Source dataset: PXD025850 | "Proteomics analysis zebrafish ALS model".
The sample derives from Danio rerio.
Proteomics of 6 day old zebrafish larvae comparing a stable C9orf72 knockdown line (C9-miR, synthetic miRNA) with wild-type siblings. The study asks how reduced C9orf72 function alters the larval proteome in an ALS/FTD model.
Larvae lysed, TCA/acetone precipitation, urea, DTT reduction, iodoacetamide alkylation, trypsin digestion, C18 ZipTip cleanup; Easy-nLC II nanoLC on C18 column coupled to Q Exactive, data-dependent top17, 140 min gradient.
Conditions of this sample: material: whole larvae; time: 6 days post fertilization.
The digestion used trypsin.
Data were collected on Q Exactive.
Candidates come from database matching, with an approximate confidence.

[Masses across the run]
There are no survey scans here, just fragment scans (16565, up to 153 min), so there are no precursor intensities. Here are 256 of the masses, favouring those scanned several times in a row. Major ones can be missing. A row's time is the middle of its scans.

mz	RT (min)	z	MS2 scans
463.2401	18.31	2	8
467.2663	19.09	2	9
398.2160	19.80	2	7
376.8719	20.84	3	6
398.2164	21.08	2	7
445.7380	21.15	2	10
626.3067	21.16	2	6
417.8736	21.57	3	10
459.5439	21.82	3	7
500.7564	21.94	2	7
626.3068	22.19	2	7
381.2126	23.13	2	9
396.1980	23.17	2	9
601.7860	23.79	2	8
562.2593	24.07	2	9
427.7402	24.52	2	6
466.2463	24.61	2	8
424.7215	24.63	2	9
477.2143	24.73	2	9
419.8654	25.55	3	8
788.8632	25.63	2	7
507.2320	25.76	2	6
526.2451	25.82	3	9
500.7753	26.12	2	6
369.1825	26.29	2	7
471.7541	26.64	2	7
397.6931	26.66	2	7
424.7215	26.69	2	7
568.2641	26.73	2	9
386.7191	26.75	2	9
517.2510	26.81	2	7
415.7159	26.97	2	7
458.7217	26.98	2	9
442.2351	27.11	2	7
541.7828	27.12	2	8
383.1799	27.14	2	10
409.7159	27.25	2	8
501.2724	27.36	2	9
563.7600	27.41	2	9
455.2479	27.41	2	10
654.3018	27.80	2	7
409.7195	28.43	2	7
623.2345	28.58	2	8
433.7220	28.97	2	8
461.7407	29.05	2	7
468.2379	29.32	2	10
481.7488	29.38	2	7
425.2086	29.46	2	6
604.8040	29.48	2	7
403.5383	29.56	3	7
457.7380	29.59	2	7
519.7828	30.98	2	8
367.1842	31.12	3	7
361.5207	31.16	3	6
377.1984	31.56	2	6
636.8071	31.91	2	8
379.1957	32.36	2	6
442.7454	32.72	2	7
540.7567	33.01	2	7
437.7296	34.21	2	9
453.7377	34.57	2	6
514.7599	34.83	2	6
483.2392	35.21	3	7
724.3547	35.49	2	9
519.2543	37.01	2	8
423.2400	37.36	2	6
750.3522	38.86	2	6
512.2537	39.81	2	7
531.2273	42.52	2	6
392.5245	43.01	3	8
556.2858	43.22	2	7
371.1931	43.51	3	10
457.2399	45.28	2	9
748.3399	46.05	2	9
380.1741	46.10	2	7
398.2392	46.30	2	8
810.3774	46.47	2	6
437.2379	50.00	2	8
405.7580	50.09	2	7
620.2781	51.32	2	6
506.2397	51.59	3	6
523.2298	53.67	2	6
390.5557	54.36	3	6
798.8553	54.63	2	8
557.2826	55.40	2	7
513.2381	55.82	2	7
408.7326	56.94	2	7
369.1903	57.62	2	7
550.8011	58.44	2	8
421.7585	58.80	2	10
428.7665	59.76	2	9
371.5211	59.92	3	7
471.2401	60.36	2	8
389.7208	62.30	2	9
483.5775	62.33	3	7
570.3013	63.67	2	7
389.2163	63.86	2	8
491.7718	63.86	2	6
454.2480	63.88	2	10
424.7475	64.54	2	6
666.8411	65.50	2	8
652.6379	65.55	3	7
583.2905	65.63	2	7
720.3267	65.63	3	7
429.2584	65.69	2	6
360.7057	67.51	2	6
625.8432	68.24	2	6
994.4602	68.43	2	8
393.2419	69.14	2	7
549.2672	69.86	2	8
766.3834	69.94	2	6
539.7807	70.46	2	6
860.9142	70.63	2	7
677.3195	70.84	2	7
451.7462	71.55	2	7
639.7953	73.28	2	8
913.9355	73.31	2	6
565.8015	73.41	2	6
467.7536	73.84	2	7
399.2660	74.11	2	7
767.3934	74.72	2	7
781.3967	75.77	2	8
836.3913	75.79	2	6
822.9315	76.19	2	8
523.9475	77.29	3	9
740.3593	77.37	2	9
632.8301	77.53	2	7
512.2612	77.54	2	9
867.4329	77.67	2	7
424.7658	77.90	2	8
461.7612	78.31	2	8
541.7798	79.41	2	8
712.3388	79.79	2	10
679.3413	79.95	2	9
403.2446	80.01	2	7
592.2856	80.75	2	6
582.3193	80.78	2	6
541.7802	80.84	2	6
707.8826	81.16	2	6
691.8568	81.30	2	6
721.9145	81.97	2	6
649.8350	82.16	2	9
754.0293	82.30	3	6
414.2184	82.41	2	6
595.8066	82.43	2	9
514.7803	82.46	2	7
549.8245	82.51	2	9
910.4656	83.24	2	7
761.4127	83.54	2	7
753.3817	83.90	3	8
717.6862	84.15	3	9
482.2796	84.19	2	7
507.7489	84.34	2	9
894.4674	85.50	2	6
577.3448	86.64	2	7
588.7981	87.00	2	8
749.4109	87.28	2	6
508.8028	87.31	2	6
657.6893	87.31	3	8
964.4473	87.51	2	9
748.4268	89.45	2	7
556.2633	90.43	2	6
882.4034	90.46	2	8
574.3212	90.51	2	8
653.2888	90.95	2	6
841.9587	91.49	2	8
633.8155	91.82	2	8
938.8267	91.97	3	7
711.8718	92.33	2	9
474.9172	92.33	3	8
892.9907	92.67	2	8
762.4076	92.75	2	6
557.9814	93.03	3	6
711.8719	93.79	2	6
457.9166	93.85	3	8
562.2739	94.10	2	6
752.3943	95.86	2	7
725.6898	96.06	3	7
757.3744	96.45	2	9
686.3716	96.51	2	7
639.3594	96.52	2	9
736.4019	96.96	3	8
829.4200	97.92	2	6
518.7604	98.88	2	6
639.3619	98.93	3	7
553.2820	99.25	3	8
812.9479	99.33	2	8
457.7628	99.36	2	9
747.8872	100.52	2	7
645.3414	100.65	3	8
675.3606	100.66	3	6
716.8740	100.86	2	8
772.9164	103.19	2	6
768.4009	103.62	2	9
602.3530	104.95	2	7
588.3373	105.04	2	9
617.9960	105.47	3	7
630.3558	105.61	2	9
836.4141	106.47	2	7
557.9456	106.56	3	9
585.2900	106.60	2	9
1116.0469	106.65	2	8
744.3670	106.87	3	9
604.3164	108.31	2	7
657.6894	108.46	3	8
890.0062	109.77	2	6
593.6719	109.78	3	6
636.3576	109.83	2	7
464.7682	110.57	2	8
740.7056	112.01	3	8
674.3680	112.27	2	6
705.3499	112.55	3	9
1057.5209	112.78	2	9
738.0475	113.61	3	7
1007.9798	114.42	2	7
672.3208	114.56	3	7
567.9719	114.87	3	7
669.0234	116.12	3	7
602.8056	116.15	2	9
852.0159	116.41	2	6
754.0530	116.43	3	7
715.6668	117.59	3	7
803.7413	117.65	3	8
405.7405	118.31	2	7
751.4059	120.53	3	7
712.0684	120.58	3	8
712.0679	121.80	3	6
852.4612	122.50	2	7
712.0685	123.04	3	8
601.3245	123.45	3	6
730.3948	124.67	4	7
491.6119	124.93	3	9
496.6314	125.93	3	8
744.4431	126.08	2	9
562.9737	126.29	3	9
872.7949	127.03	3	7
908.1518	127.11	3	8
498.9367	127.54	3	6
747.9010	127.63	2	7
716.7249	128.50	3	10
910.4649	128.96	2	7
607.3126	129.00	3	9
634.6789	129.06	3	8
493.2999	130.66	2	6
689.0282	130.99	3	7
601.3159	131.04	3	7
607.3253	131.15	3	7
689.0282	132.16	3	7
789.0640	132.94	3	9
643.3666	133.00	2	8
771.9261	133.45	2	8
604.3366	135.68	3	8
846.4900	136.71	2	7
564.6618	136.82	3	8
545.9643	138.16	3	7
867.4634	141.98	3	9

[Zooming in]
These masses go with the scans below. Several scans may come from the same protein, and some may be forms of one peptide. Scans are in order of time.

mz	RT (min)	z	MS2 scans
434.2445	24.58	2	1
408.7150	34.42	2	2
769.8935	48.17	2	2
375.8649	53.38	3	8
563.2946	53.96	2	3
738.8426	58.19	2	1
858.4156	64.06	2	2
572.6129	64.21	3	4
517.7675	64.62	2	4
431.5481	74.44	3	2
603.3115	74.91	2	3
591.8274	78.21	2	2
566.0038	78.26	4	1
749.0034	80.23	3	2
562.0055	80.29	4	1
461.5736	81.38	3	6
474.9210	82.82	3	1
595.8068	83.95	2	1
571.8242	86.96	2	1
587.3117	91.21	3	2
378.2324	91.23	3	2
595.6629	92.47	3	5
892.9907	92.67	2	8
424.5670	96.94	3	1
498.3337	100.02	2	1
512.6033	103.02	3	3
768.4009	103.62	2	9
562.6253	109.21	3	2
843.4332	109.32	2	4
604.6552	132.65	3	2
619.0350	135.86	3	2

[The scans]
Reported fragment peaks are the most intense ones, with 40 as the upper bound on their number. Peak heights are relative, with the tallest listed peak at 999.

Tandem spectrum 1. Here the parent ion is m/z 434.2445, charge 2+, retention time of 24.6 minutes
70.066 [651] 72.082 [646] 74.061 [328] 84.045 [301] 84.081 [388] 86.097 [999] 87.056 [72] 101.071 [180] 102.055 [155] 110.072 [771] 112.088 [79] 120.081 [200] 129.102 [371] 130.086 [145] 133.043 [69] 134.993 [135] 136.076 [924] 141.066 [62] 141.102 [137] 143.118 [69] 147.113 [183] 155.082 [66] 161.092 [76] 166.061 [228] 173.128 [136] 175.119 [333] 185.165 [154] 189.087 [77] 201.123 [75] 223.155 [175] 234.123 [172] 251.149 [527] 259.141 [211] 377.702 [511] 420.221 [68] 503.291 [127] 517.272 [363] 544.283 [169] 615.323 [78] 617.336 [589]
Candidate sequences:
1) LHNLNTR | 80%
2) other | 20%
Source protein: Alpha-amylase (amy2a, Q6P5J0), if the peptide is right
Fragment annotation: 74.061 = T immonium, 86.097 = L/I immonium, 87.056 = N immonium, 110.072 = H immonium, 112.088 = R-NH3 immonium, 175.119 = y1, 223.155 = a2, 251.149 = b2, 259.141 = y2-NH3, 377.702 = y6++, 503.291 = y4, 617.336 = y5

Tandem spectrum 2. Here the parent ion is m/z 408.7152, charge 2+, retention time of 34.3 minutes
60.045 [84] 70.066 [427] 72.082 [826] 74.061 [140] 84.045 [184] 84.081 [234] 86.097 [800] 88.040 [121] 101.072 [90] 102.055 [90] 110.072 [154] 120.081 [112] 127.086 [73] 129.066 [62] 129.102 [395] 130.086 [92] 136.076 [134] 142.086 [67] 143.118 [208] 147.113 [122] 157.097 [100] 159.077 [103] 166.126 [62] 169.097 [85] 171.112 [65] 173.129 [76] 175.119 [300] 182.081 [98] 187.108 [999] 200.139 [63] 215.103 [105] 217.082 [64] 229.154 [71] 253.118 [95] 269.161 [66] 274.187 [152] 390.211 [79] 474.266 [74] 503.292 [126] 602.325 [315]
Candidate sequences:
1) DVGAAEVR | 95%
Source protein: Nuclear pore membrane glycoprotein 210 (nup210, F1QC46)
Fragment annotation: 72.082 = V immonium, 84.045 = E-H2O immonium, 88.040 = a1, 102.055 = E immonium, 175.119 = y1, 187.108 = a2, 215.103 = b2, 274.187 = y2, 474.266 = y4, 602.325 = y6

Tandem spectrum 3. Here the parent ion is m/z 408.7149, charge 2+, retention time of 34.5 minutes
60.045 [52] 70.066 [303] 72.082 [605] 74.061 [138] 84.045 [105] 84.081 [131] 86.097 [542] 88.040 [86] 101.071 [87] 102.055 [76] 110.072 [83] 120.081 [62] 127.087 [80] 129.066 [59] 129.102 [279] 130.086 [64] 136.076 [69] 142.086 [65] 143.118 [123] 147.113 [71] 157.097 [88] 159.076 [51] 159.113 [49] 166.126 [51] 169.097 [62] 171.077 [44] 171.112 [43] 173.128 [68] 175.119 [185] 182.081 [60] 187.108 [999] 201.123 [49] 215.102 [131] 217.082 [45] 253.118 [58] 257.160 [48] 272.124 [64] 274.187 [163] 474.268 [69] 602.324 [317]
Same precursor as scan 2 and at about the same time. The peaks in common include scan 2's b2, y1, y2, y4 and y6.
Candidate sequences:
1) DVGAAEVR | 98%
Source protein: Nuclear pore membrane glycoprotein 210 (nup210, F1QC46)
Fragment annotation: 72.082 = V immonium, 84.045 = E-H2O immonium, 88.040 = a1, 101.071 = int GA-CO, 102.055 = E immonium, 129.066 = int GA, 129.102 = int VG-CO, 157.097 = int VG, 175.119 = y1, 187.108 = a2, 215.102 = b2, 257.160 = y2-NH3, 272.124 = b3, 274.187 = y2, 474.268 = y4, 602.324 = y6

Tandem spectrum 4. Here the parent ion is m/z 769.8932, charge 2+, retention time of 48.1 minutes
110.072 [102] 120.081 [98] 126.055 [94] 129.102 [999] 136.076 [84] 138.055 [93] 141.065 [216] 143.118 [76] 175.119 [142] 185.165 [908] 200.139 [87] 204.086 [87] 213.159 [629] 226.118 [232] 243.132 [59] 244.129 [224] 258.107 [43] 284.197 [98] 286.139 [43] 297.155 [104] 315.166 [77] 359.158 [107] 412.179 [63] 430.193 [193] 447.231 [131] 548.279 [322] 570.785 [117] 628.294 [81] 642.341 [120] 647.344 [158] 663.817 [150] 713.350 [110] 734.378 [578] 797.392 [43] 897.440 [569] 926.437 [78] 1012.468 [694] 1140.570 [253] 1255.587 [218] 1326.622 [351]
Candidate sequences:
1) IVADKDYSVTANSR | 99%
Source protein: L-lactate dehydrogenase B-A chain (ldhba, Q9PVK4)
Fragment annotation: 136.076 = Y immonium, 175.119 = y1, 185.165 = a2, 213.159 = b2, 244.129 = int DK, 284.197 = b3, 286.139 = int VAD, 315.166 = int ADK, 359.158 = int DKD, 430.193 = int ADKD, 447.231 = y4, 548.279 = y5, 570.785 = y10++, 628.294 = y11++, 642.341 = b6, 647.344 = y6, 663.817 = y12++, 713.350 = y13++, 734.378 = y7, 897.440 = y8, 1012.468 = y9, 1140.570 = y10, 1255.587 = y11, 1326.622 = y12

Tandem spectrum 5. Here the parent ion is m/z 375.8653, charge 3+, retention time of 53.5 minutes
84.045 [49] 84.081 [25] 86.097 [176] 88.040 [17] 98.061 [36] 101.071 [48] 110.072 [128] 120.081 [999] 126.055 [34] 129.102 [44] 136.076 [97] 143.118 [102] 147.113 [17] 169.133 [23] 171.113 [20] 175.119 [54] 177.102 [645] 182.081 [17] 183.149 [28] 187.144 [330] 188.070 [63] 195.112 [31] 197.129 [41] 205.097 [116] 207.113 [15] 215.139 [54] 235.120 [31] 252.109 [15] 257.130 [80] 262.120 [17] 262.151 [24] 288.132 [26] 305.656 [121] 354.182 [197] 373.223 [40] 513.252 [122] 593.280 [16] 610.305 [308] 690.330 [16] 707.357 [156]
Candidate sequences:
1) GFTLPPHNSR | 99%
Source protein: creatine kinase (ckmb, A8E5L0)
Fragment annotation: 86.097 = L/I immonium, 110.072 = H immonium, 120.081 = F immonium, 175.119 = y1, 177.102 = a2, 187.144 = int TL-CO, 195.112 = int PP, 197.129 = int TL-H2O, 205.097 = b2, 215.139 = int TL, 235.120 = int PH, 252.109 = int HN, 257.130 = y4++, 262.151 = y2, 288.132 = b3-H2O, 305.656 = y5++, 354.182 = y6++, 513.252 = y4, 593.280 = y5-NH3, 610.305 = y5, 690.330 = y6-NH3, 707.357 = y6

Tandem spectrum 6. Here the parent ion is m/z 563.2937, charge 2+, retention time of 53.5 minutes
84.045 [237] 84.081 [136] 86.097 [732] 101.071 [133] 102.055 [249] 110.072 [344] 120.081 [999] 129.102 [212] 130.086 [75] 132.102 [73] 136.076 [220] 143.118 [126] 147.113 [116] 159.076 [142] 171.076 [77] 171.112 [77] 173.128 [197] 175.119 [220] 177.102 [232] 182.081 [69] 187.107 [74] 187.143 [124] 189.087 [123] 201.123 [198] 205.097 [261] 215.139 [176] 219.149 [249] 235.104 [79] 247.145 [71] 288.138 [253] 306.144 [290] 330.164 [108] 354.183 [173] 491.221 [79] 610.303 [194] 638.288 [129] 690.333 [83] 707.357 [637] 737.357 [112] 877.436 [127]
Same neutral mass as scan 5, in a different charge state and at about the same time. The peaks in common include scan 5's b2, y1, y5, y6 and y6++.
Candidate sequences:
1) GFTLPPHNSR | 99%
Source protein: creatine kinase (ckmb, A8E5L0)
Fragment annotation: 86.097 = L/I immonium, 110.072 = H immonium, 120.081 = F immonium, 175.119 = y1, 177.102 = a2, 187.143 = int TL-CO, 205.097 = b2, 215.139 = int TL, 306.144 = b3, 354.183 = y6++, 610.303 = y5, 690.333 = y6-NH3, 707.357 = y6

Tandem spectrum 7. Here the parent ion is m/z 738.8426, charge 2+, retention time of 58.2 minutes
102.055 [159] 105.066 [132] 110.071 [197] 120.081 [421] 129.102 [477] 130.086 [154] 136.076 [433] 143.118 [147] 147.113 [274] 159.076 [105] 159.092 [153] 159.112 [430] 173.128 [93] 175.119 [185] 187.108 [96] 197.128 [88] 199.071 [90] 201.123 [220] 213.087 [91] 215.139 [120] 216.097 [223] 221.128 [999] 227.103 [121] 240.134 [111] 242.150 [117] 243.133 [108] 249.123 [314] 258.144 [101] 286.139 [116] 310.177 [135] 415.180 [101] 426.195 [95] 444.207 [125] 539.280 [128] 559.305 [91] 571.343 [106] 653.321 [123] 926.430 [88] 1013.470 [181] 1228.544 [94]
Candidate sequences:
1) TFSQSC[Carbamidomethyl]INTQYK | 99%
Source protein: Serine protease 16 (prss59, F1Q7G9)
Fragment annotation: 120.081 = F immonium, 129.102 = y1-H2O, 130.086 = y1-NH3, 136.076 = Y immonium, 147.113 = y1, 216.097 = int SQ, 221.128 = a2, 249.123 = b2, 310.177 = y2, 539.280 = y4, 653.321 = y5, 926.430 = y7, 1013.470 = y8, 1228.544 = y10

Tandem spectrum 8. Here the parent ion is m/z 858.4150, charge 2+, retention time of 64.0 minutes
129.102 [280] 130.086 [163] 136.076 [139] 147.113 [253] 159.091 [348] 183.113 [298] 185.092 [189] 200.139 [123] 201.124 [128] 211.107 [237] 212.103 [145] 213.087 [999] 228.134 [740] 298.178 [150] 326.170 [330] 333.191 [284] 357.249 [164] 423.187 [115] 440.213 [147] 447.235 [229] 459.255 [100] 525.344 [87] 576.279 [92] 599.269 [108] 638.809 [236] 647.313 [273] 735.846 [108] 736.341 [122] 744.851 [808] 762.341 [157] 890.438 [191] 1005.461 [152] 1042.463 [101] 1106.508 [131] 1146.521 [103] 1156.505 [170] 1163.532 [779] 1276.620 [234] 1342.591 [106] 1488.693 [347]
Candidate sequences:
1) LNPDIGTDKDAENWK | 99%
Source protein: L-lactate dehydrogenase B-A chain (ldhba, Q9PVK4)
Fragment annotation: 129.102 = y1-H2O, 130.086 = y1-NH3, 147.113 = y1, 159.091 = W immonium, 185.092 = int PD-CO, 200.139 = a2, 211.107 = b2-NH3, 212.103 = int NP, 213.087 = int PD, 228.134 = b2, 326.170 = int PDI, 333.191 = y2, 423.187 = b4-NH3, 440.213 = b4, 447.235 = y3, 576.279 = y4, 599.269 = int PDIGTD, 638.809 = y11++, 647.313 = y5, 735.846 = y13-H2O++, 736.341 = y13-NH3++, 744.851 = y13++, 762.341 = y6, 890.438 = y7, 1005.461 = y8, 1106.508 = y9, 1163.532 = y10, 1276.620 = y11, 1488.693 = y13

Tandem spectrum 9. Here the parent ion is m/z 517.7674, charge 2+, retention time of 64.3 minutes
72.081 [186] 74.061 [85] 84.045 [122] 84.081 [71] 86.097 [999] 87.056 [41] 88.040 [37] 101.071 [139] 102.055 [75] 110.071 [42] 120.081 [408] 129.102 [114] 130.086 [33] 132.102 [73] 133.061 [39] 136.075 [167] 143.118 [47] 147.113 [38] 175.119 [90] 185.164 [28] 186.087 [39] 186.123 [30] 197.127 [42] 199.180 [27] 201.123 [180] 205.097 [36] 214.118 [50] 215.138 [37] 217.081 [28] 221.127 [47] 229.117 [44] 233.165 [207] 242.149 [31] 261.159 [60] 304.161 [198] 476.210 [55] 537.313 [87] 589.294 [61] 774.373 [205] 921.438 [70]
Candidate sequences:
1) IFGQLGDER | 99%
Source protein: Nuclear pore membrane glycoprotein 210 (nup210, F1QC46)
Fragment annotation: 84.045 = E-H2O immonium, 86.097 = L/I immonium, 88.040 = D immonium, 101.071 = Q immonium, 102.055 = E immonium, 120.081 = F immonium, 175.119 = y1, 186.087 = int GQ, 205.097 = int FG, 233.165 = a2, 242.149 = int QL, 261.159 = b2, 304.161 = y2, 476.210 = y4, 589.294 = y5, 774.373 = y7, 921.438 = y8

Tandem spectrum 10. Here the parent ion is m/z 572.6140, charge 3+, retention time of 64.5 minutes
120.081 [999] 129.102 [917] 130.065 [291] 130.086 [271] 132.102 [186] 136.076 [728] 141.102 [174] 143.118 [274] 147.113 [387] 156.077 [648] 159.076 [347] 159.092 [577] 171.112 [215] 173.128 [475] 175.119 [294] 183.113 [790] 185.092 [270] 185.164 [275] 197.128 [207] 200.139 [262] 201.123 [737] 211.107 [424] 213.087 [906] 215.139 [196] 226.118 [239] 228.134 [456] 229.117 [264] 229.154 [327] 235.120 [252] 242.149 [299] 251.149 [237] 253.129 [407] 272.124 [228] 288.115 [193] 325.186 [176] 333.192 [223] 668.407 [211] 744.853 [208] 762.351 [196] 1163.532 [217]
The same neutral mass as scan 8, at another charge and at about the same time. The peaks in common include scan 8's b2, y1, y2, y10 and y13++.
Candidate sequences:
1) LNPDIGTDKDAENWK | 90%
Source protein: L-lactate dehydrogenase B-A chain (ldhba, Q9PVK4)
Fragment annotation: 129.102 = y1-H2O, 130.086 = y1-NH3, 147.113 = y1, 159.092 = W immonium, 200.139 = a2, 211.107 = b2-NH3, 228.134 = b2, 325.186 = b3, 333.192 = y2, 744.853 = y13++, 1163.532 = y10

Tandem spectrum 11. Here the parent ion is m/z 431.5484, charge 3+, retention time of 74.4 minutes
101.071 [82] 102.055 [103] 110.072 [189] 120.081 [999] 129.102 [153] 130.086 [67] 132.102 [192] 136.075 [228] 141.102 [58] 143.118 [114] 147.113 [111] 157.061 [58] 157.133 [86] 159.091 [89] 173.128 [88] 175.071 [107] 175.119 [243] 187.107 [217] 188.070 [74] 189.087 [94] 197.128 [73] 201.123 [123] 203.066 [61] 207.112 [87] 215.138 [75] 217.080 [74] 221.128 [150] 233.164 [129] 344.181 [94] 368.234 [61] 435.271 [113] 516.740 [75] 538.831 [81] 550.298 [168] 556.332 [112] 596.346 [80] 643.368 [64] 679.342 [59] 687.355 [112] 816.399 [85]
Candidate sequences:
1) IFSEEHDLFR | 99%
Source protein: Long-chain specific acyl-CoA dehydrogenase, mitochondrial (acadl, Q7ZYX3)
Fragment annotation: 102.055 = E immonium, 110.072 = H immonium, 120.081 = F immonium, 175.119 = y1, 189.087 = int SE-CO, 217.080 = int SE, 233.164 = a2, 344.181 = y5++, 435.271 = y3, 516.740 = y8++, 550.298 = y4, 687.355 = y5, 816.399 = y6

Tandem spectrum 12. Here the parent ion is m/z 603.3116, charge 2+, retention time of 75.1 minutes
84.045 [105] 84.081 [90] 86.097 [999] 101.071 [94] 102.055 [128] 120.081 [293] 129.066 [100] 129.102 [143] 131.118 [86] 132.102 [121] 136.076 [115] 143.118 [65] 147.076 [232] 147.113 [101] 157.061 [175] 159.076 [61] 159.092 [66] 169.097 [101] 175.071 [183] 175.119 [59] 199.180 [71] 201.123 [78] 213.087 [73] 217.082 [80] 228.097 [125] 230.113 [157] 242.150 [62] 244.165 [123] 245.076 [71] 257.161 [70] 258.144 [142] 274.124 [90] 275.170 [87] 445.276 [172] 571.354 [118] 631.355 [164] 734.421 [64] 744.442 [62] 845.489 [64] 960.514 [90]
Candidate sequences:
1) SSADTLWGIQK | 99%
Source protein: L-lactate dehydrogenase B-A chain (ldhba, Q9PVK4)
Fragment annotation: 84.045 = Q-NH3 immonium, 84.081 = K-NH3 immonium, 86.097 = L/I immonium, 101.071 = Q immonium, 129.102 = y1-H2O, 147.076 = a2, 147.113 = y1, 157.061 = b2-H2O, 159.076 = int SA, 159.092 = W immonium, 175.071 = b2, 217.082 = int DT, 228.097 = b3-H2O, 242.150 = int IQ, 257.161 = y2-H2O, 258.144 = y2-NH3, 275.170 = y2, 445.276 = y4, 631.355 = y5, 744.442 = y6, 845.489 = y7, 960.514 = y8

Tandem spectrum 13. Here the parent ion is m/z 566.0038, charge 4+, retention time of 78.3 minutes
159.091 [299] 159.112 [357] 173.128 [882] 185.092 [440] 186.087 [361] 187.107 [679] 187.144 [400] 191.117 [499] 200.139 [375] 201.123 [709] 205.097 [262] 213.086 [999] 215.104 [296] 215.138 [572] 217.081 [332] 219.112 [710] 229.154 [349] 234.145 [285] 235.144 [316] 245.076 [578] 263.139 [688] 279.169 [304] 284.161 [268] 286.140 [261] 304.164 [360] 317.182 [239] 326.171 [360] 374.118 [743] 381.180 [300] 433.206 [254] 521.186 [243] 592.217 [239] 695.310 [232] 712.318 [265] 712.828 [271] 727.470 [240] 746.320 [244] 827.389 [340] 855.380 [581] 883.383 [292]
Candidate sequences:
1) FAVDEEFPDLSQHNNHM[Oxidation]SK | 90%
Source protein: creatine kinase (ckmb, A8E5L0)
Fragment annotation: 191.117 = a2, 219.112 = b2, 234.145 = y2, 317.182 = y3-CH4SO, 381.180 = y3, 433.206 = b4, 712.318 = y12++, 746.320 = y6, 883.383 = y7

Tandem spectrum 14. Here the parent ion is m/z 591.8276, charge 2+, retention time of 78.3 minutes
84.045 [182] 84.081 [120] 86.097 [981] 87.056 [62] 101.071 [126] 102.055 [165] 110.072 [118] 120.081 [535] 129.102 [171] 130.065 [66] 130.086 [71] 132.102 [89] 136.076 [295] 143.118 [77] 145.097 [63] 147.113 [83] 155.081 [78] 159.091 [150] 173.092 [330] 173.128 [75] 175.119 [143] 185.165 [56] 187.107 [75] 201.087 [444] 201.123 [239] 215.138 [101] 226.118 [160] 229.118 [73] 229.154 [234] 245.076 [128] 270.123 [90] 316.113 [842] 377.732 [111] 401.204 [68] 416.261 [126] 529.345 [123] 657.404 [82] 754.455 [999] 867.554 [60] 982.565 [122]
Candidate sequences:
1) AEDLPQLGLAR | 99%
Source protein: Serine protease 16 (prss59, F1Q7G9)
Fragment annotation: 84.045 = E-H2O immonium, 86.097 = L/I immonium, 101.071 = Q immonium, 102.055 = E immonium, 173.092 = a2, 175.119 = y1, 201.087 = b2, 201.123 = int DL-CO, 226.118 = int PQ, 229.118 = int DL, 245.076 = int ED, 316.113 = b3, 377.732 = y7++, 416.261 = y4, 529.345 = y5, 657.404 = y6, 754.455 = y7, 982.565 = y9

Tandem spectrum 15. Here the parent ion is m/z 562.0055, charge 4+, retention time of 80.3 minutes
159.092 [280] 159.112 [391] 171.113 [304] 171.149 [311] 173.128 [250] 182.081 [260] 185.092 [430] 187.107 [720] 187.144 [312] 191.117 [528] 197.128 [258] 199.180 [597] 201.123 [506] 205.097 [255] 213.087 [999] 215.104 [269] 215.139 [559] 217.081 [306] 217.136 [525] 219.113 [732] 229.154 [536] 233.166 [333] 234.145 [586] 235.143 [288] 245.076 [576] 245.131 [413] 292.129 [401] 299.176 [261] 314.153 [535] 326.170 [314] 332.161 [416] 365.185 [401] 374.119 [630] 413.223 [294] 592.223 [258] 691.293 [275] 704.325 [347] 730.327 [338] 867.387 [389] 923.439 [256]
Against scan 13, this peptide measures about 15.99 Da lighter. Recurring here: that scan's b2 and y2. Shifted by that mass, divided by the ion's charge: that scan's y3 to 365.185, y6 to 730.327, y7 to 867.387, y12++ to 704.325.
Candidate sequences:
1) FAVDEEFPDLSQHNNHMSK | 90%
Source protein: creatine kinase (ckmb, A8E5L0)
Fragment annotation: 191.117 = a2, 219.113 = b2, 234.145 = y2, 326.170 = int PDL, 365.185 = y3, 374.119 = int DEE, 691.293 = b6, 704.325 = y12++, 730.327 = y6, 867.387 = y7

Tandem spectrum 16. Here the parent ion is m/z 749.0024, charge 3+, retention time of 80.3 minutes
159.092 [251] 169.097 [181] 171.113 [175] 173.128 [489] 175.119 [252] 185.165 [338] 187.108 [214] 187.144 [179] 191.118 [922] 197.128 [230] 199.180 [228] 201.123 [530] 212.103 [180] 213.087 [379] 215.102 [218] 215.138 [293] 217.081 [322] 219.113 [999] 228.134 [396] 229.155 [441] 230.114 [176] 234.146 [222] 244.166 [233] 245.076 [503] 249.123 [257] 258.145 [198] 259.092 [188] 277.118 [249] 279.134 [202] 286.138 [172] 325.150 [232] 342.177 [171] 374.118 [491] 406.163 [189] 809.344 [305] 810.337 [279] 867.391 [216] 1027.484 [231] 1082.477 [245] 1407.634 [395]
Same neutral mass as scan 15, in a different charge state and at about the same time. Shared peaks include that scan's b2, y2 and y7.
Candidate sequences:
1) FAVDEEFPDLSQHNNHMSK | 90%
Source protein: creatine kinase (ckmb, A8E5L0)
Fragment annotation: 191.118 = a2, 219.113 = b2, 234.146 = y2, 286.138 = int AVD, 374.118 = int DEE, 406.163 = int EEF, 867.391 = y7, 1082.477 = y9, 1407.634 = y12

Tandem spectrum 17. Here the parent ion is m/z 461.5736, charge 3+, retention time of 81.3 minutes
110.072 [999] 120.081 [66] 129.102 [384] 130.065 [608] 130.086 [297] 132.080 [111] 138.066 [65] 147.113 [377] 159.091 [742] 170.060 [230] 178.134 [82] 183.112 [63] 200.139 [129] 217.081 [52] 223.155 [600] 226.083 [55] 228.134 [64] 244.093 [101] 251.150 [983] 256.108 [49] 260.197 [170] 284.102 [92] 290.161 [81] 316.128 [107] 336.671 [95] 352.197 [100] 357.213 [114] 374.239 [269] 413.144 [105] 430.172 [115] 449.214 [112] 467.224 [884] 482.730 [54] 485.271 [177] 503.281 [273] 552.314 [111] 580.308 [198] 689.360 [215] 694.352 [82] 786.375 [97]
Candidate sequences:
1) HLTDLNWENLK | 99%
Source protein: creatine kinase (ckmb, A8E5L0)
Fragment annotation: 110.072 = H immonium, 129.102 = y1-H2O, 130.086 = y1-NH3, 147.113 = y1, 159.091 = W immonium, 200.139 = int LN-CO, 217.081 = int TD, 223.155 = a2, 226.083 = int EN-H2O, 228.134 = int LN, 244.093 = int EN, 251.150 = b2, 260.197 = y2, 316.128 = int WE, 336.671 = y5-NH3++, 352.197 = b3, 357.213 = y3-NH3, 374.239 = y3, 430.172 = int NWE, 449.214 = b4-H2O, 467.224 = b4, 485.271 = y4-H2O, 503.281 = y4, 552.314 = a5, 580.308 = b5, 689.360 = y5, 694.352 = b6, 786.375 = y6-NH3

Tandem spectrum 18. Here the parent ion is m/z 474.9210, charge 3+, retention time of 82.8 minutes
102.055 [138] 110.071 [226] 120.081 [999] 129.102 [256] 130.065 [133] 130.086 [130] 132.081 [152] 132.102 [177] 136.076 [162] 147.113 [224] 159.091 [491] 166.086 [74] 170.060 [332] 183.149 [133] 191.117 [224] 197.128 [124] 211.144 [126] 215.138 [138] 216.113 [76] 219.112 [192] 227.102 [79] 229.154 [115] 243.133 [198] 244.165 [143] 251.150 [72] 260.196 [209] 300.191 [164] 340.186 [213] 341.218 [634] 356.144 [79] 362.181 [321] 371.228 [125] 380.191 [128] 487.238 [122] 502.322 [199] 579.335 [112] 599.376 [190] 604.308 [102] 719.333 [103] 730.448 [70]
Candidate sequences:
1) ELHLEDSPLELK | 99%
Source protein: Nuclear pore membrane glycoprotein 210 (nup210, F1QC46)
Fragment annotation: 102.055 = a1, 110.071 = H immonium, 129.102 = y1-H2O, 130.086 = y1-NH3, 147.113 = y1, 215.138 = a2, 243.133 = b2, 260.196 = y2, 300.191 = y5++, 340.186 = int PLE, 362.181 = b3-H2O, 371.228 = y3-H2O, 380.191 = b3, 502.322 = y4, 599.376 = y5, 604.308 = b5-H2O, 719.333 = b6-H2O

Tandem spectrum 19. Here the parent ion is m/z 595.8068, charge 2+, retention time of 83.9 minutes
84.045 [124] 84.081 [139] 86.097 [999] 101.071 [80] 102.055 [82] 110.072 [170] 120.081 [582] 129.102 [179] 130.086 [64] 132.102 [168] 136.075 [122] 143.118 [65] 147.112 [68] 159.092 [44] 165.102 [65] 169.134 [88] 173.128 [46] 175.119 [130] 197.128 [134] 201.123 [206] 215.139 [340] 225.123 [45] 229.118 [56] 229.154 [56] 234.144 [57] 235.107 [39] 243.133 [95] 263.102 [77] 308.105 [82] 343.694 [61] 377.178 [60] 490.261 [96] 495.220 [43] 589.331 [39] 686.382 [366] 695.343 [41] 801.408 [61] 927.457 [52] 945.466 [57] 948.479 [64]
Candidate sequences:
1) ELFDPVISDR | 99%
Source protein: creatine kinase (ckmb, A8E5L0)
Fragment annotation: 84.045 = E-H2O immonium, 86.097 = L/I immonium, 102.055 = a1, 120.081 = F immonium, 169.134 = int PV-CO, 173.128 = int IS-CO, 175.119 = y1, 197.128 = int PV, 201.123 = int IS, 215.139 = a2, 225.123 = b2-H2O, 235.107 = int FD-CO, 243.133 = b2, 263.102 = int FD, 343.694 = y6++, 377.178 = y3, 490.261 = y4, 589.331 = y5, 686.382 = y6, 801.408 = y7, 948.479 = y8

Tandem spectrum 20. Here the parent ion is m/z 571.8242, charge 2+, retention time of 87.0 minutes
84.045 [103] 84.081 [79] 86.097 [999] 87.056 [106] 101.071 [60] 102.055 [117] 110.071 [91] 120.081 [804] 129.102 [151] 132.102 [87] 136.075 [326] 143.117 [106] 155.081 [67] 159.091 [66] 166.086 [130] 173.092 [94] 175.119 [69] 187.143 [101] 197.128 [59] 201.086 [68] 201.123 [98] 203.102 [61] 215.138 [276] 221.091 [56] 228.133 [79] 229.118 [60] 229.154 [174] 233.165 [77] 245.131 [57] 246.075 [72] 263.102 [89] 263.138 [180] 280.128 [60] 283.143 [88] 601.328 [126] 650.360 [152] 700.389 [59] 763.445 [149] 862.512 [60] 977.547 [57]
Candidate sequences:
1) LTLDVPSELR | 90%
Source protein: Stalled ribosome sensor GCN1 (gcn1, A0AC58G8S1)
Fragment annotation: 84.045 = E-H2O immonium, 86.097 = L/I immonium, 102.055 = E immonium, 175.119 = y1, 187.143 = a2, 197.128 = b2-H2O, 215.138 = b2, 601.328 = y5, 700.389 = y6

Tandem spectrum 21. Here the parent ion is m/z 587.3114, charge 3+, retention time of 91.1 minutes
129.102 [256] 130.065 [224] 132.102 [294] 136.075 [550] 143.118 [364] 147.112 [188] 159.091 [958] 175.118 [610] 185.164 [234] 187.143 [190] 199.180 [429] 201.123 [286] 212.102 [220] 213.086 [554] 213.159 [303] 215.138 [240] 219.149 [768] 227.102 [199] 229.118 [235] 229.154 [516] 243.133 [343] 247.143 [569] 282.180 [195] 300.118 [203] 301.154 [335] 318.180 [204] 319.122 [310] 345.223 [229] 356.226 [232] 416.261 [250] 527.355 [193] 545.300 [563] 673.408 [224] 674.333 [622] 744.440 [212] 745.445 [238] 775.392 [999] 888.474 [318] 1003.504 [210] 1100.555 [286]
Candidate sequences:
1) VFVGGLSPDITEEQLR | 99%
Source protein: a variant or close relative of Heterogeneous nuclear ribonucleoprotein D0 (hnrnpd, A4QP67)
Fragment annotation: 175.118 = y1, 219.149 = a2, 247.143 = b2, 300.118 = int SPD, 416.261 = y3, 545.300 = y4, 775.392 = y6, 888.474 = y7, 1003.504 = y8, 1100.555 = y9

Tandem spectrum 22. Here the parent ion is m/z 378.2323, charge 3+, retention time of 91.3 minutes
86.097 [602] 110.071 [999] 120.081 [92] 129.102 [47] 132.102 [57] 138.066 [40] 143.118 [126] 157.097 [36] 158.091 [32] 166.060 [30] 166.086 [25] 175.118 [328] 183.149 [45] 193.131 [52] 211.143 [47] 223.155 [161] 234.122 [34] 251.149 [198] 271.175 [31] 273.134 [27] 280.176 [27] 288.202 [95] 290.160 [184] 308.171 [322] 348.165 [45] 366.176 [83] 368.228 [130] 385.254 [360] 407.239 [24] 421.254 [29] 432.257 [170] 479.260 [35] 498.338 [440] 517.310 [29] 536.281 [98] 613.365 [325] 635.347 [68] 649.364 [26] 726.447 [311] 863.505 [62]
Candidate sequences:
1) VGLHLDLPLR | 99%
Source protein: Nuclear pore membrane glycoprotein 210 (nup210, F1QC46)
Fragment annotation: 86.097 = L/I immonium, 110.071 = H immonium, 129.102 = a2, 157.097 = b2, 158.091 = y1-NH3, 175.118 = y1, 183.149 = int LP-CO, 193.131 = y3++, 211.143 = int LP, 223.155 = int LH-CO, 251.149 = int LH, 271.175 = y2-NH3, 288.202 = y2, 308.171 = int GLH, 366.176 = int HLD, 368.228 = y3-NH3, 385.254 = y3, 407.239 = b4, 421.254 = int GLHL, 432.257 = y7++, 479.260 = int LHLD, 498.338 = y4, 517.310 = y9++, 613.365 = y5, 635.347 = b6, 726.447 = y6, 863.505 = y7

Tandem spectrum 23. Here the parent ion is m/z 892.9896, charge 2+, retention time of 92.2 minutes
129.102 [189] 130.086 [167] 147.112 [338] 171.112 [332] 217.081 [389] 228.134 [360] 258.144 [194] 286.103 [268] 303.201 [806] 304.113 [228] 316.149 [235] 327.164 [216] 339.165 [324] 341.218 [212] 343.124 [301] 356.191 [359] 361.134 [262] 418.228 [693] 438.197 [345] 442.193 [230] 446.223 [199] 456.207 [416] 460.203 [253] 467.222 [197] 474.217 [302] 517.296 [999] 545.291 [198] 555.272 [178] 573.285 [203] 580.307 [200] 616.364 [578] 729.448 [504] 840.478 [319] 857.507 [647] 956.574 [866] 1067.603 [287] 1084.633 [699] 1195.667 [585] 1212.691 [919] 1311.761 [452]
Candidate sequences:
1) LGSSEVQQVQLVVDGVK | 99%
Source protein: creatine kinase (ckmb, A8E5L0)
Fragment annotation: 129.102 = y1-H2O, 130.086 = y1-NH3, 147.112 = y1, 171.112 = b2, 217.081 = int SE, 228.134 = int VQ, 258.144 = b3, 286.103 = int SSE-H2O, 303.201 = y3, 304.113 = int SSE, 316.149 = int SEV, 327.164 = b4-H2O, 341.218 = int VQL, 356.191 = int VQQ, 361.134 = int GSSE, 418.228 = y4, 446.223 = a5, 456.207 = b5-H2O, 474.217 = b5, 517.296 = y5, 545.291 = a6, 555.272 = b6-H2O, 573.285 = b6, 616.364 = y6, 729.448 = y7, 840.478 = y8-NH3, 857.507 = y8, 956.574 = y9, 1067.603 = y10-NH3, 1084.633 = y10, 1195.667 = y11-NH3, 1212.691 = y11, 1311.761 = y12

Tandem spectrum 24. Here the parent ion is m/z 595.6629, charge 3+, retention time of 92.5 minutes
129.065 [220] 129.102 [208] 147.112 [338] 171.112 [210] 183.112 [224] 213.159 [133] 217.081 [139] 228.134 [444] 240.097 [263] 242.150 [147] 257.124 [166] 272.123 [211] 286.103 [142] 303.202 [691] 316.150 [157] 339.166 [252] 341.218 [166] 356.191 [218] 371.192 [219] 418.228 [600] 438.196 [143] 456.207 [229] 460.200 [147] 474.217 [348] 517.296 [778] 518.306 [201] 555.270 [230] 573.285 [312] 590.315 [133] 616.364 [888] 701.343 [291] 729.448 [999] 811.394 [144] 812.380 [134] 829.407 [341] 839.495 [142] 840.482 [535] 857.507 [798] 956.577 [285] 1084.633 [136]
Same neutral mass as scan 23, in a different charge state and at about the same time. Shared peaks include scan 23's y3, y4, y5, y6, y7, y8, y9 and y10.
Candidate sequences:
1) LGSSEVQQVQLVVDGVK | 99%
Source protein: creatine kinase (ckmb, A8E5L0)
Fragment annotation: 129.102 = y1-H2O, 147.112 = y1, 171.112 = b2, 213.159 = int LV, 217.081 = int SE, 228.134 = int VQ, 242.150 = int QL, 257.124 = int QQ, 272.123 = int VDG, 303.202 = y3, 316.150 = int SEV, 341.218 = int VQL, 356.191 = int VQQ, 371.192 = int VVDG, 418.228 = y4, 456.207 = b5-H2O, 474.217 = b5, 517.296 = y5, 555.270 = b6-H2O, 573.285 = b6, 616.364 = y6, 701.343 = b7, 729.448 = y7, 811.394 = b8-H2O, 812.380 = b8-NH3, 829.407 = b8, 839.495 = y8-H2O, 840.482 = y8-NH3, 857.507 = y8, 956.577 = y9, 1084.633 = y10

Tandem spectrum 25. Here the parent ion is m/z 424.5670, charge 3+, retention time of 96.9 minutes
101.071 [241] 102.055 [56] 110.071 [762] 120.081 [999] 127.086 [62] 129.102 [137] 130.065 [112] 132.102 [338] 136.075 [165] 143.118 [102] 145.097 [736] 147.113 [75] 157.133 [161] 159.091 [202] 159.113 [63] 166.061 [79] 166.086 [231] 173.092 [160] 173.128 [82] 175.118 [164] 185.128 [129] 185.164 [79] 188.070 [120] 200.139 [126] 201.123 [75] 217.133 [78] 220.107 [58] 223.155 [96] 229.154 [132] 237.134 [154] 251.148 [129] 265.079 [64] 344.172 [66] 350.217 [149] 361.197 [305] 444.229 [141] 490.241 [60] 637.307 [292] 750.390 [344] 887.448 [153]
Candidate sequences:
1) TAIVHLFEWR | 99%
Source protein: Alpha-amylase (amy2a, Q6P5J0)
Fragment annotation: 102.055 = E immonium, 110.071 = H immonium, 120.081 = F immonium, 145.097 = a2, 157.133 = int AI-CO, 159.091 = W immonium, 173.092 = b2, 175.118 = y1, 185.128 = int AI, 223.155 = int HL-CO, 237.134 = int VH, 251.148 = int HL, 344.172 = y2-NH3, 350.217 = int IVH, 361.197 = y2, 444.229 = y6++, 490.241 = y3, 637.307 = y4, 750.390 = y5, 887.448 = y6

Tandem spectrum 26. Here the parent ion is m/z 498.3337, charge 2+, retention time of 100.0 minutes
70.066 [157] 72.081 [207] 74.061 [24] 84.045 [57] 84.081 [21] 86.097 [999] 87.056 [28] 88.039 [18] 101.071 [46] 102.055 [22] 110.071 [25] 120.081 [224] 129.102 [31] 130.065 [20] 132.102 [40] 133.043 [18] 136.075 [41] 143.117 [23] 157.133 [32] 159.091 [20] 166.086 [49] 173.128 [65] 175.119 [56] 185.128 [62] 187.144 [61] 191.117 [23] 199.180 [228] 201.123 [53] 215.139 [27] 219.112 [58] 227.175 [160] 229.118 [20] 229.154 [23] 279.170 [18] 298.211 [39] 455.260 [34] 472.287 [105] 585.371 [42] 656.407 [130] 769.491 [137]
Candidate sequences:
1) LIAISLPLR | 45%
2) LLALSLPLR | 45%
3) LIAILSPLR | 5%
Source protein: Odorant receptor (or80a11, Q2PRK8)
Fragment annotation (best match): 70.066 = P immonium, 86.097 = L/I immonium, 157.133 = int IA-CO, 173.128 = int IS-CO, 175.119 = y1, 185.128 = int IA, 199.180 = a2, 201.123 = int IS, 227.175 = b2, 298.211 = b3, 585.371 = y5, 769.491 = y7

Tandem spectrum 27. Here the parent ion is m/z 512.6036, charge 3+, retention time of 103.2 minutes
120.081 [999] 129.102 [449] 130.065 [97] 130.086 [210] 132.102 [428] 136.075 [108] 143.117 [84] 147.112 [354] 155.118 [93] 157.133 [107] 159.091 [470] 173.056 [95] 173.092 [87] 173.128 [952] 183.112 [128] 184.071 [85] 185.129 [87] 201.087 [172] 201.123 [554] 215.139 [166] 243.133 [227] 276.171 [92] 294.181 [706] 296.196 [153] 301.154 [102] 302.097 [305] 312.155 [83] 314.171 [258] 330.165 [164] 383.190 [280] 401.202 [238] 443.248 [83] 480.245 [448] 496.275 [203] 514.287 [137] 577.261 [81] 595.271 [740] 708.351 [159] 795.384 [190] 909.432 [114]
Candidate sequences:
1) LSIEALNSLDGEFK | 99%
Source protein: creatine kinase (ckmb, A8E5L0)
Fragment annotation: 120.081 = F immonium, 129.102 = y1-H2O, 130.086 = y1-NH3, 147.112 = y1, 157.133 = int AL-CO, 173.056 = int DG, 173.092 = int EA-CO, 173.128 = a2, 183.112 = b2-H2O, 185.129 = int AL, 201.087 = int EA, 201.123 = b2, 215.139 = int IE-CO, 243.133 = int IE, 276.171 = y2-H2O, 294.181 = y2, 296.196 = b3-H2O, 302.097 = int DGE, 312.155 = int SIE-H2O, 314.171 = int IEA, 330.165 = int SIE, 401.202 = int SIEA, 443.248 = b4, 480.245 = y4, 496.275 = b5-H2O, 514.287 = b5, 577.261 = y5-H2O, 595.271 = y5, 708.351 = y6, 795.384 = y7, 909.432 = y8

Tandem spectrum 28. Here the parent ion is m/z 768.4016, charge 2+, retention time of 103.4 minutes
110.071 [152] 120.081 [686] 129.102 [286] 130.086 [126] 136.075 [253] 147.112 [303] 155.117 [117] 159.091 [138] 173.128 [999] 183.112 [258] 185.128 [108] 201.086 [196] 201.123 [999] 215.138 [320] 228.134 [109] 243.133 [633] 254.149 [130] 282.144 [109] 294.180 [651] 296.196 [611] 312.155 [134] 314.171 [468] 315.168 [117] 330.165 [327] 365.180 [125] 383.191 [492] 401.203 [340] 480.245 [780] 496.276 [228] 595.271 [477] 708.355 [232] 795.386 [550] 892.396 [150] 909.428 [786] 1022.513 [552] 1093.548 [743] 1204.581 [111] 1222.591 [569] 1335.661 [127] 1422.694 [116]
The same neutral mass as scan 27, at another charge and at about the same time. Recurring here: scan 27's b2, y1, y2, y4, y5, y6, y7 and y8.
Candidate sequences:
1) LSIEALNSLDGEFK | 99%
Source protein: creatine kinase (ckmb, A8E5L0)
Fragment annotation: 120.081 = F immonium, 129.102 = y1-H2O, 130.086 = y1-NH3, 147.112 = y1, 173.128 = a2, 183.112 = b2-H2O, 185.128 = int AL, 201.086 = int EA, 201.123 = b2, 215.138 = int IE-CO, 228.134 = int LN, 243.133 = int IE, 294.180 = y2, 296.196 = b3-H2O, 312.155 = int SIE-H2O, 314.171 = int IEA, 315.168 = int LNS, 330.165 = int SIE, 401.203 = int SIEA, 480.245 = y4, 496.276 = b5-H2O, 595.271 = y5, 708.355 = y6, 795.386 = y7, 892.396 = y8-NH3, 909.428 = y8, 1022.513 = y9, 1093.548 = y10, 1204.581 = y11-H2O, 1222.591 = y11

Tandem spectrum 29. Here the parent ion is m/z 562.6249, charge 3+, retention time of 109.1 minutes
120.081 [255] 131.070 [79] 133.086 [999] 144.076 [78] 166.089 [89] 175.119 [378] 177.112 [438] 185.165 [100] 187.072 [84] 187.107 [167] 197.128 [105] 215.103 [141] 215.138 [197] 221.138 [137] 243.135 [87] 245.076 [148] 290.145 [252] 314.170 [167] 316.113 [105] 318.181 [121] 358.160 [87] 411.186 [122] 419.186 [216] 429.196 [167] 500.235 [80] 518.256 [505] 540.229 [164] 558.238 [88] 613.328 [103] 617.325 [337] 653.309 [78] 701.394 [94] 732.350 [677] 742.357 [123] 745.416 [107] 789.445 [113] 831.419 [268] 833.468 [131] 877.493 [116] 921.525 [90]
Candidate sequences:
1) ELADELALVDVVEDR | 99%
Source protein: L-lactate dehydrogenase B-A chain (ldhba, Q9PVK4)
Fragment annotation: 175.119 = y1, 187.072 = int AD, 187.107 = int VD-CO, 215.103 = int VD, 215.138 = a2, 243.135 = b2, 245.076 = int DE, 290.145 = y2, 314.170 = b3, 316.113 = int ADE, 358.160 = int DEL, 411.186 = b4-H2O, 419.186 = y3, 429.196 = b4, 518.256 = y4, 540.229 = b5-H2O, 558.238 = b5, 617.325 = y5, 653.309 = b6-H2O, 732.350 = y6, 742.357 = b7, 831.419 = y7

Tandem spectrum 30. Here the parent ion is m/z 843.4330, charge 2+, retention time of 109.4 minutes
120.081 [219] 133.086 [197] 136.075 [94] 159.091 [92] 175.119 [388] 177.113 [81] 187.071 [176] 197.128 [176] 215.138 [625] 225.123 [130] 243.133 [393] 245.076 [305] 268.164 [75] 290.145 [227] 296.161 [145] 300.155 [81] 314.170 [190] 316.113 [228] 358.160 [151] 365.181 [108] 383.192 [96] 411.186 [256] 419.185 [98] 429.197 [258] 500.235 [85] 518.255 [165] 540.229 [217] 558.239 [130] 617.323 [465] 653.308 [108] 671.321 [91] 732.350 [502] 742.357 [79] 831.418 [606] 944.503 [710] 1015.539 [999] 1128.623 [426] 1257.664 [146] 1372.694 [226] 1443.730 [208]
Same neutral mass as scan 29, at another charge and at about the same time. Shared peaks include scan 29's b7, y1, y2, y3, y4, y5, y6 and y7.
Candidate sequences:
1) ELADELALVDVVEDR | 99%
Source protein: L-lactate dehydrogenase B-A chain (ldhba, Q9PVK4)
Fragment annotation: 175.119 = y1, 187.071 = int AD, 215.138 = a2, 225.123 = b2-H2O, 243.133 = b2, 245.076 = int DE, 290.145 = y2, 296.161 = b3-H2O, 300.155 = int LAD, 314.170 = b3, 316.113 = int ADE, 358.160 = int DEL, 411.186 = b4-H2O, 419.185 = y3, 429.197 = b4, 518.255 = y4, 540.229 = b5-H2O, 558.239 = b5, 617.323 = y5, 653.308 = b6-H2O, 671.321 = b6, 732.350 = y6, 742.357 = b7, 831.418 = y7, 944.503 = y8, 1015.539 = y9, 1128.623 = y10, 1257.664 = y11, 1372.694 = y12, 1443.730 = y13

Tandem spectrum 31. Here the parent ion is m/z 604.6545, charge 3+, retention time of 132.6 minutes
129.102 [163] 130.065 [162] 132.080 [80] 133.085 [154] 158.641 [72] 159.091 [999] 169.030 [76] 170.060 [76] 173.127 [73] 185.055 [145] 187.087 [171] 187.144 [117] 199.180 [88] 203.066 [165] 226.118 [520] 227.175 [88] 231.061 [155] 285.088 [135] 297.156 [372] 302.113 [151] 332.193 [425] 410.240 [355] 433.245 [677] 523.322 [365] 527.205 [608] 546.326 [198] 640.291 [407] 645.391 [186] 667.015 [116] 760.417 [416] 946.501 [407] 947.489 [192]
Candidate sequences:
1) DDPQAIIIWDVLTGQK | 99%
Source protein: Eukaryotic translation initiation factor 3 subunit B (eif3ba, X1WET9)
Fragment annotation: 129.102 = y1-H2O, 159.091 = W immonium, 199.180 = int II-CO, 203.066 = a2, 226.118 = int PQ, 227.175 = int II, 231.061 = b2, 297.156 = int PQA, 302.113 = int WD, 332.193 = y3, 410.240 = int PQAI, 433.245 = y4, 523.322 = int PQAII, 527.205 = b5, 546.326 = y5, 640.291 = b6, 645.391 = y6, 760.417 = y7, 946.501 = y8

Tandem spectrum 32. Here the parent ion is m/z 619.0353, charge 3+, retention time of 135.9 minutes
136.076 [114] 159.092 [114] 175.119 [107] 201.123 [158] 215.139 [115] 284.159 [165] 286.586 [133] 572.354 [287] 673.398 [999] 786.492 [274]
Candidate sequences:
1) LTSIILAEDILTGQVLR | 90%
Source protein: Nuclear pore membrane glycoprotein 210 (nup210, F1QC46)
Fragment annotation: 175.119 = y1, 201.123 = int SI, 215.139 = b2, 284.159 = b3-H2O, 572.354 = y5, 673.398 = y6, 786.492 = y7

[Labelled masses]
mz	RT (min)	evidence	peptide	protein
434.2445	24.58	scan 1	LHNLNTR (uncertain)	amy2a, if the peptide is right
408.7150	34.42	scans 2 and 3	DVGAAEVR	nup210
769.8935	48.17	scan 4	IVADKDYSVTANSR	ldhba
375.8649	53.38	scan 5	GFTLPPHNSR	ckmb
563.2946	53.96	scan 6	GFTLPPHNSR	ckmb
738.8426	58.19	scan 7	TFSQSC[Carbamidomethyl]INTQYK	prss59
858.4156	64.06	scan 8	LNPDIGTDKDAENWK	ldhba
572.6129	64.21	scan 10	LNPDIGTDKDAENWK	ldhba
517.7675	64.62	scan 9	IFGQLGDER	nup210
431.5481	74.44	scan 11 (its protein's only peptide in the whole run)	IFSEEHDLFR	acadl (rests on one peptide)
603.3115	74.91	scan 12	SSADTLWGIQK	ldhba
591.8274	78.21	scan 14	AEDLPQLGLAR	prss59
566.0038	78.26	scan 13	FAVDEEFPDLSQHNNHM[Oxidation]SK	ckmb
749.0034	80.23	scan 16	FAVDEEFPDLSQHNNHMSK	ckmb
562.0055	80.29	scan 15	FAVDEEFPDLSQHNNHMSK	ckmb
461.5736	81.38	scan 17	HLTDLNWENLK	ckmb
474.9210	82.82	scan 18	ELHLEDSPLELK	nup210
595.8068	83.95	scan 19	ELFDPVISDR	ckmb
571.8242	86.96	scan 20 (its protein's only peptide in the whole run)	LTLDVPSELR	gcn1 (rests on one peptide)
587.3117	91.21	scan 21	VFVGGLSPDITEEQLR	a variant or close relative of hnrnpd
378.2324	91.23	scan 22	VGLHLDLPLR	nup210
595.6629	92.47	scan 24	LGSSEVQQVQLVVDGVK	ckmb
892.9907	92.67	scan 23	LGSSEVQQVQLVVDGVK	ckmb
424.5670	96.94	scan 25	TAIVHLFEWR	amy2a
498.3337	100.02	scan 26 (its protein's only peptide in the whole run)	LIAISLPLR (I or L uncertain)	or80a11 (rests on one peptide)
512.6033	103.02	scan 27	LSIEALNSLDGEFK	ckmb
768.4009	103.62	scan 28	LSIEALNSLDGEFK	ckmb
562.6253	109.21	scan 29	ELADELALVDVVEDR	ldhba
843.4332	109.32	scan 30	ELADELALVDVVEDR	ldhba
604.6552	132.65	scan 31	DDPQAIIIWDVLTGQK	eif3ba
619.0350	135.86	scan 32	LTSIILAEDILTGQVLR	nup210

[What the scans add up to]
- Scans 2, 3, 9, 18, 22 and 32: 5 peptides of Nuclear pore membrane glycoprotein 210 (nup210, F1QC46). These scans cover residues 87-103, 122-133, 224-231 and 544-562 of its 1873 residues.
- Scans 4, 8, 10, 12, 29 and 30: 4 peptides of L-lactate dehydrogenase B-A chain (ldhba, Q9PVK4). These scans cover residues 44-58, 78-91, 215-229 and 319-329 of its 334 residues.
- Scans 5, 6, 13, 15, 16, 17, 19, 23, 24, 27 and 28: 6 peptides of creatine kinase (ckmb, A8E5L0). These scans cover residues 13-31, 86-95, 105-115, 138-147, 156-169 and 341-357 of its 380 residues.
- Scans 7 and 14: 2 peptides of Serine protease 16 (prss59, F1Q7G9). These scans cover residues 326-337 and 465-475 of its 488 residues.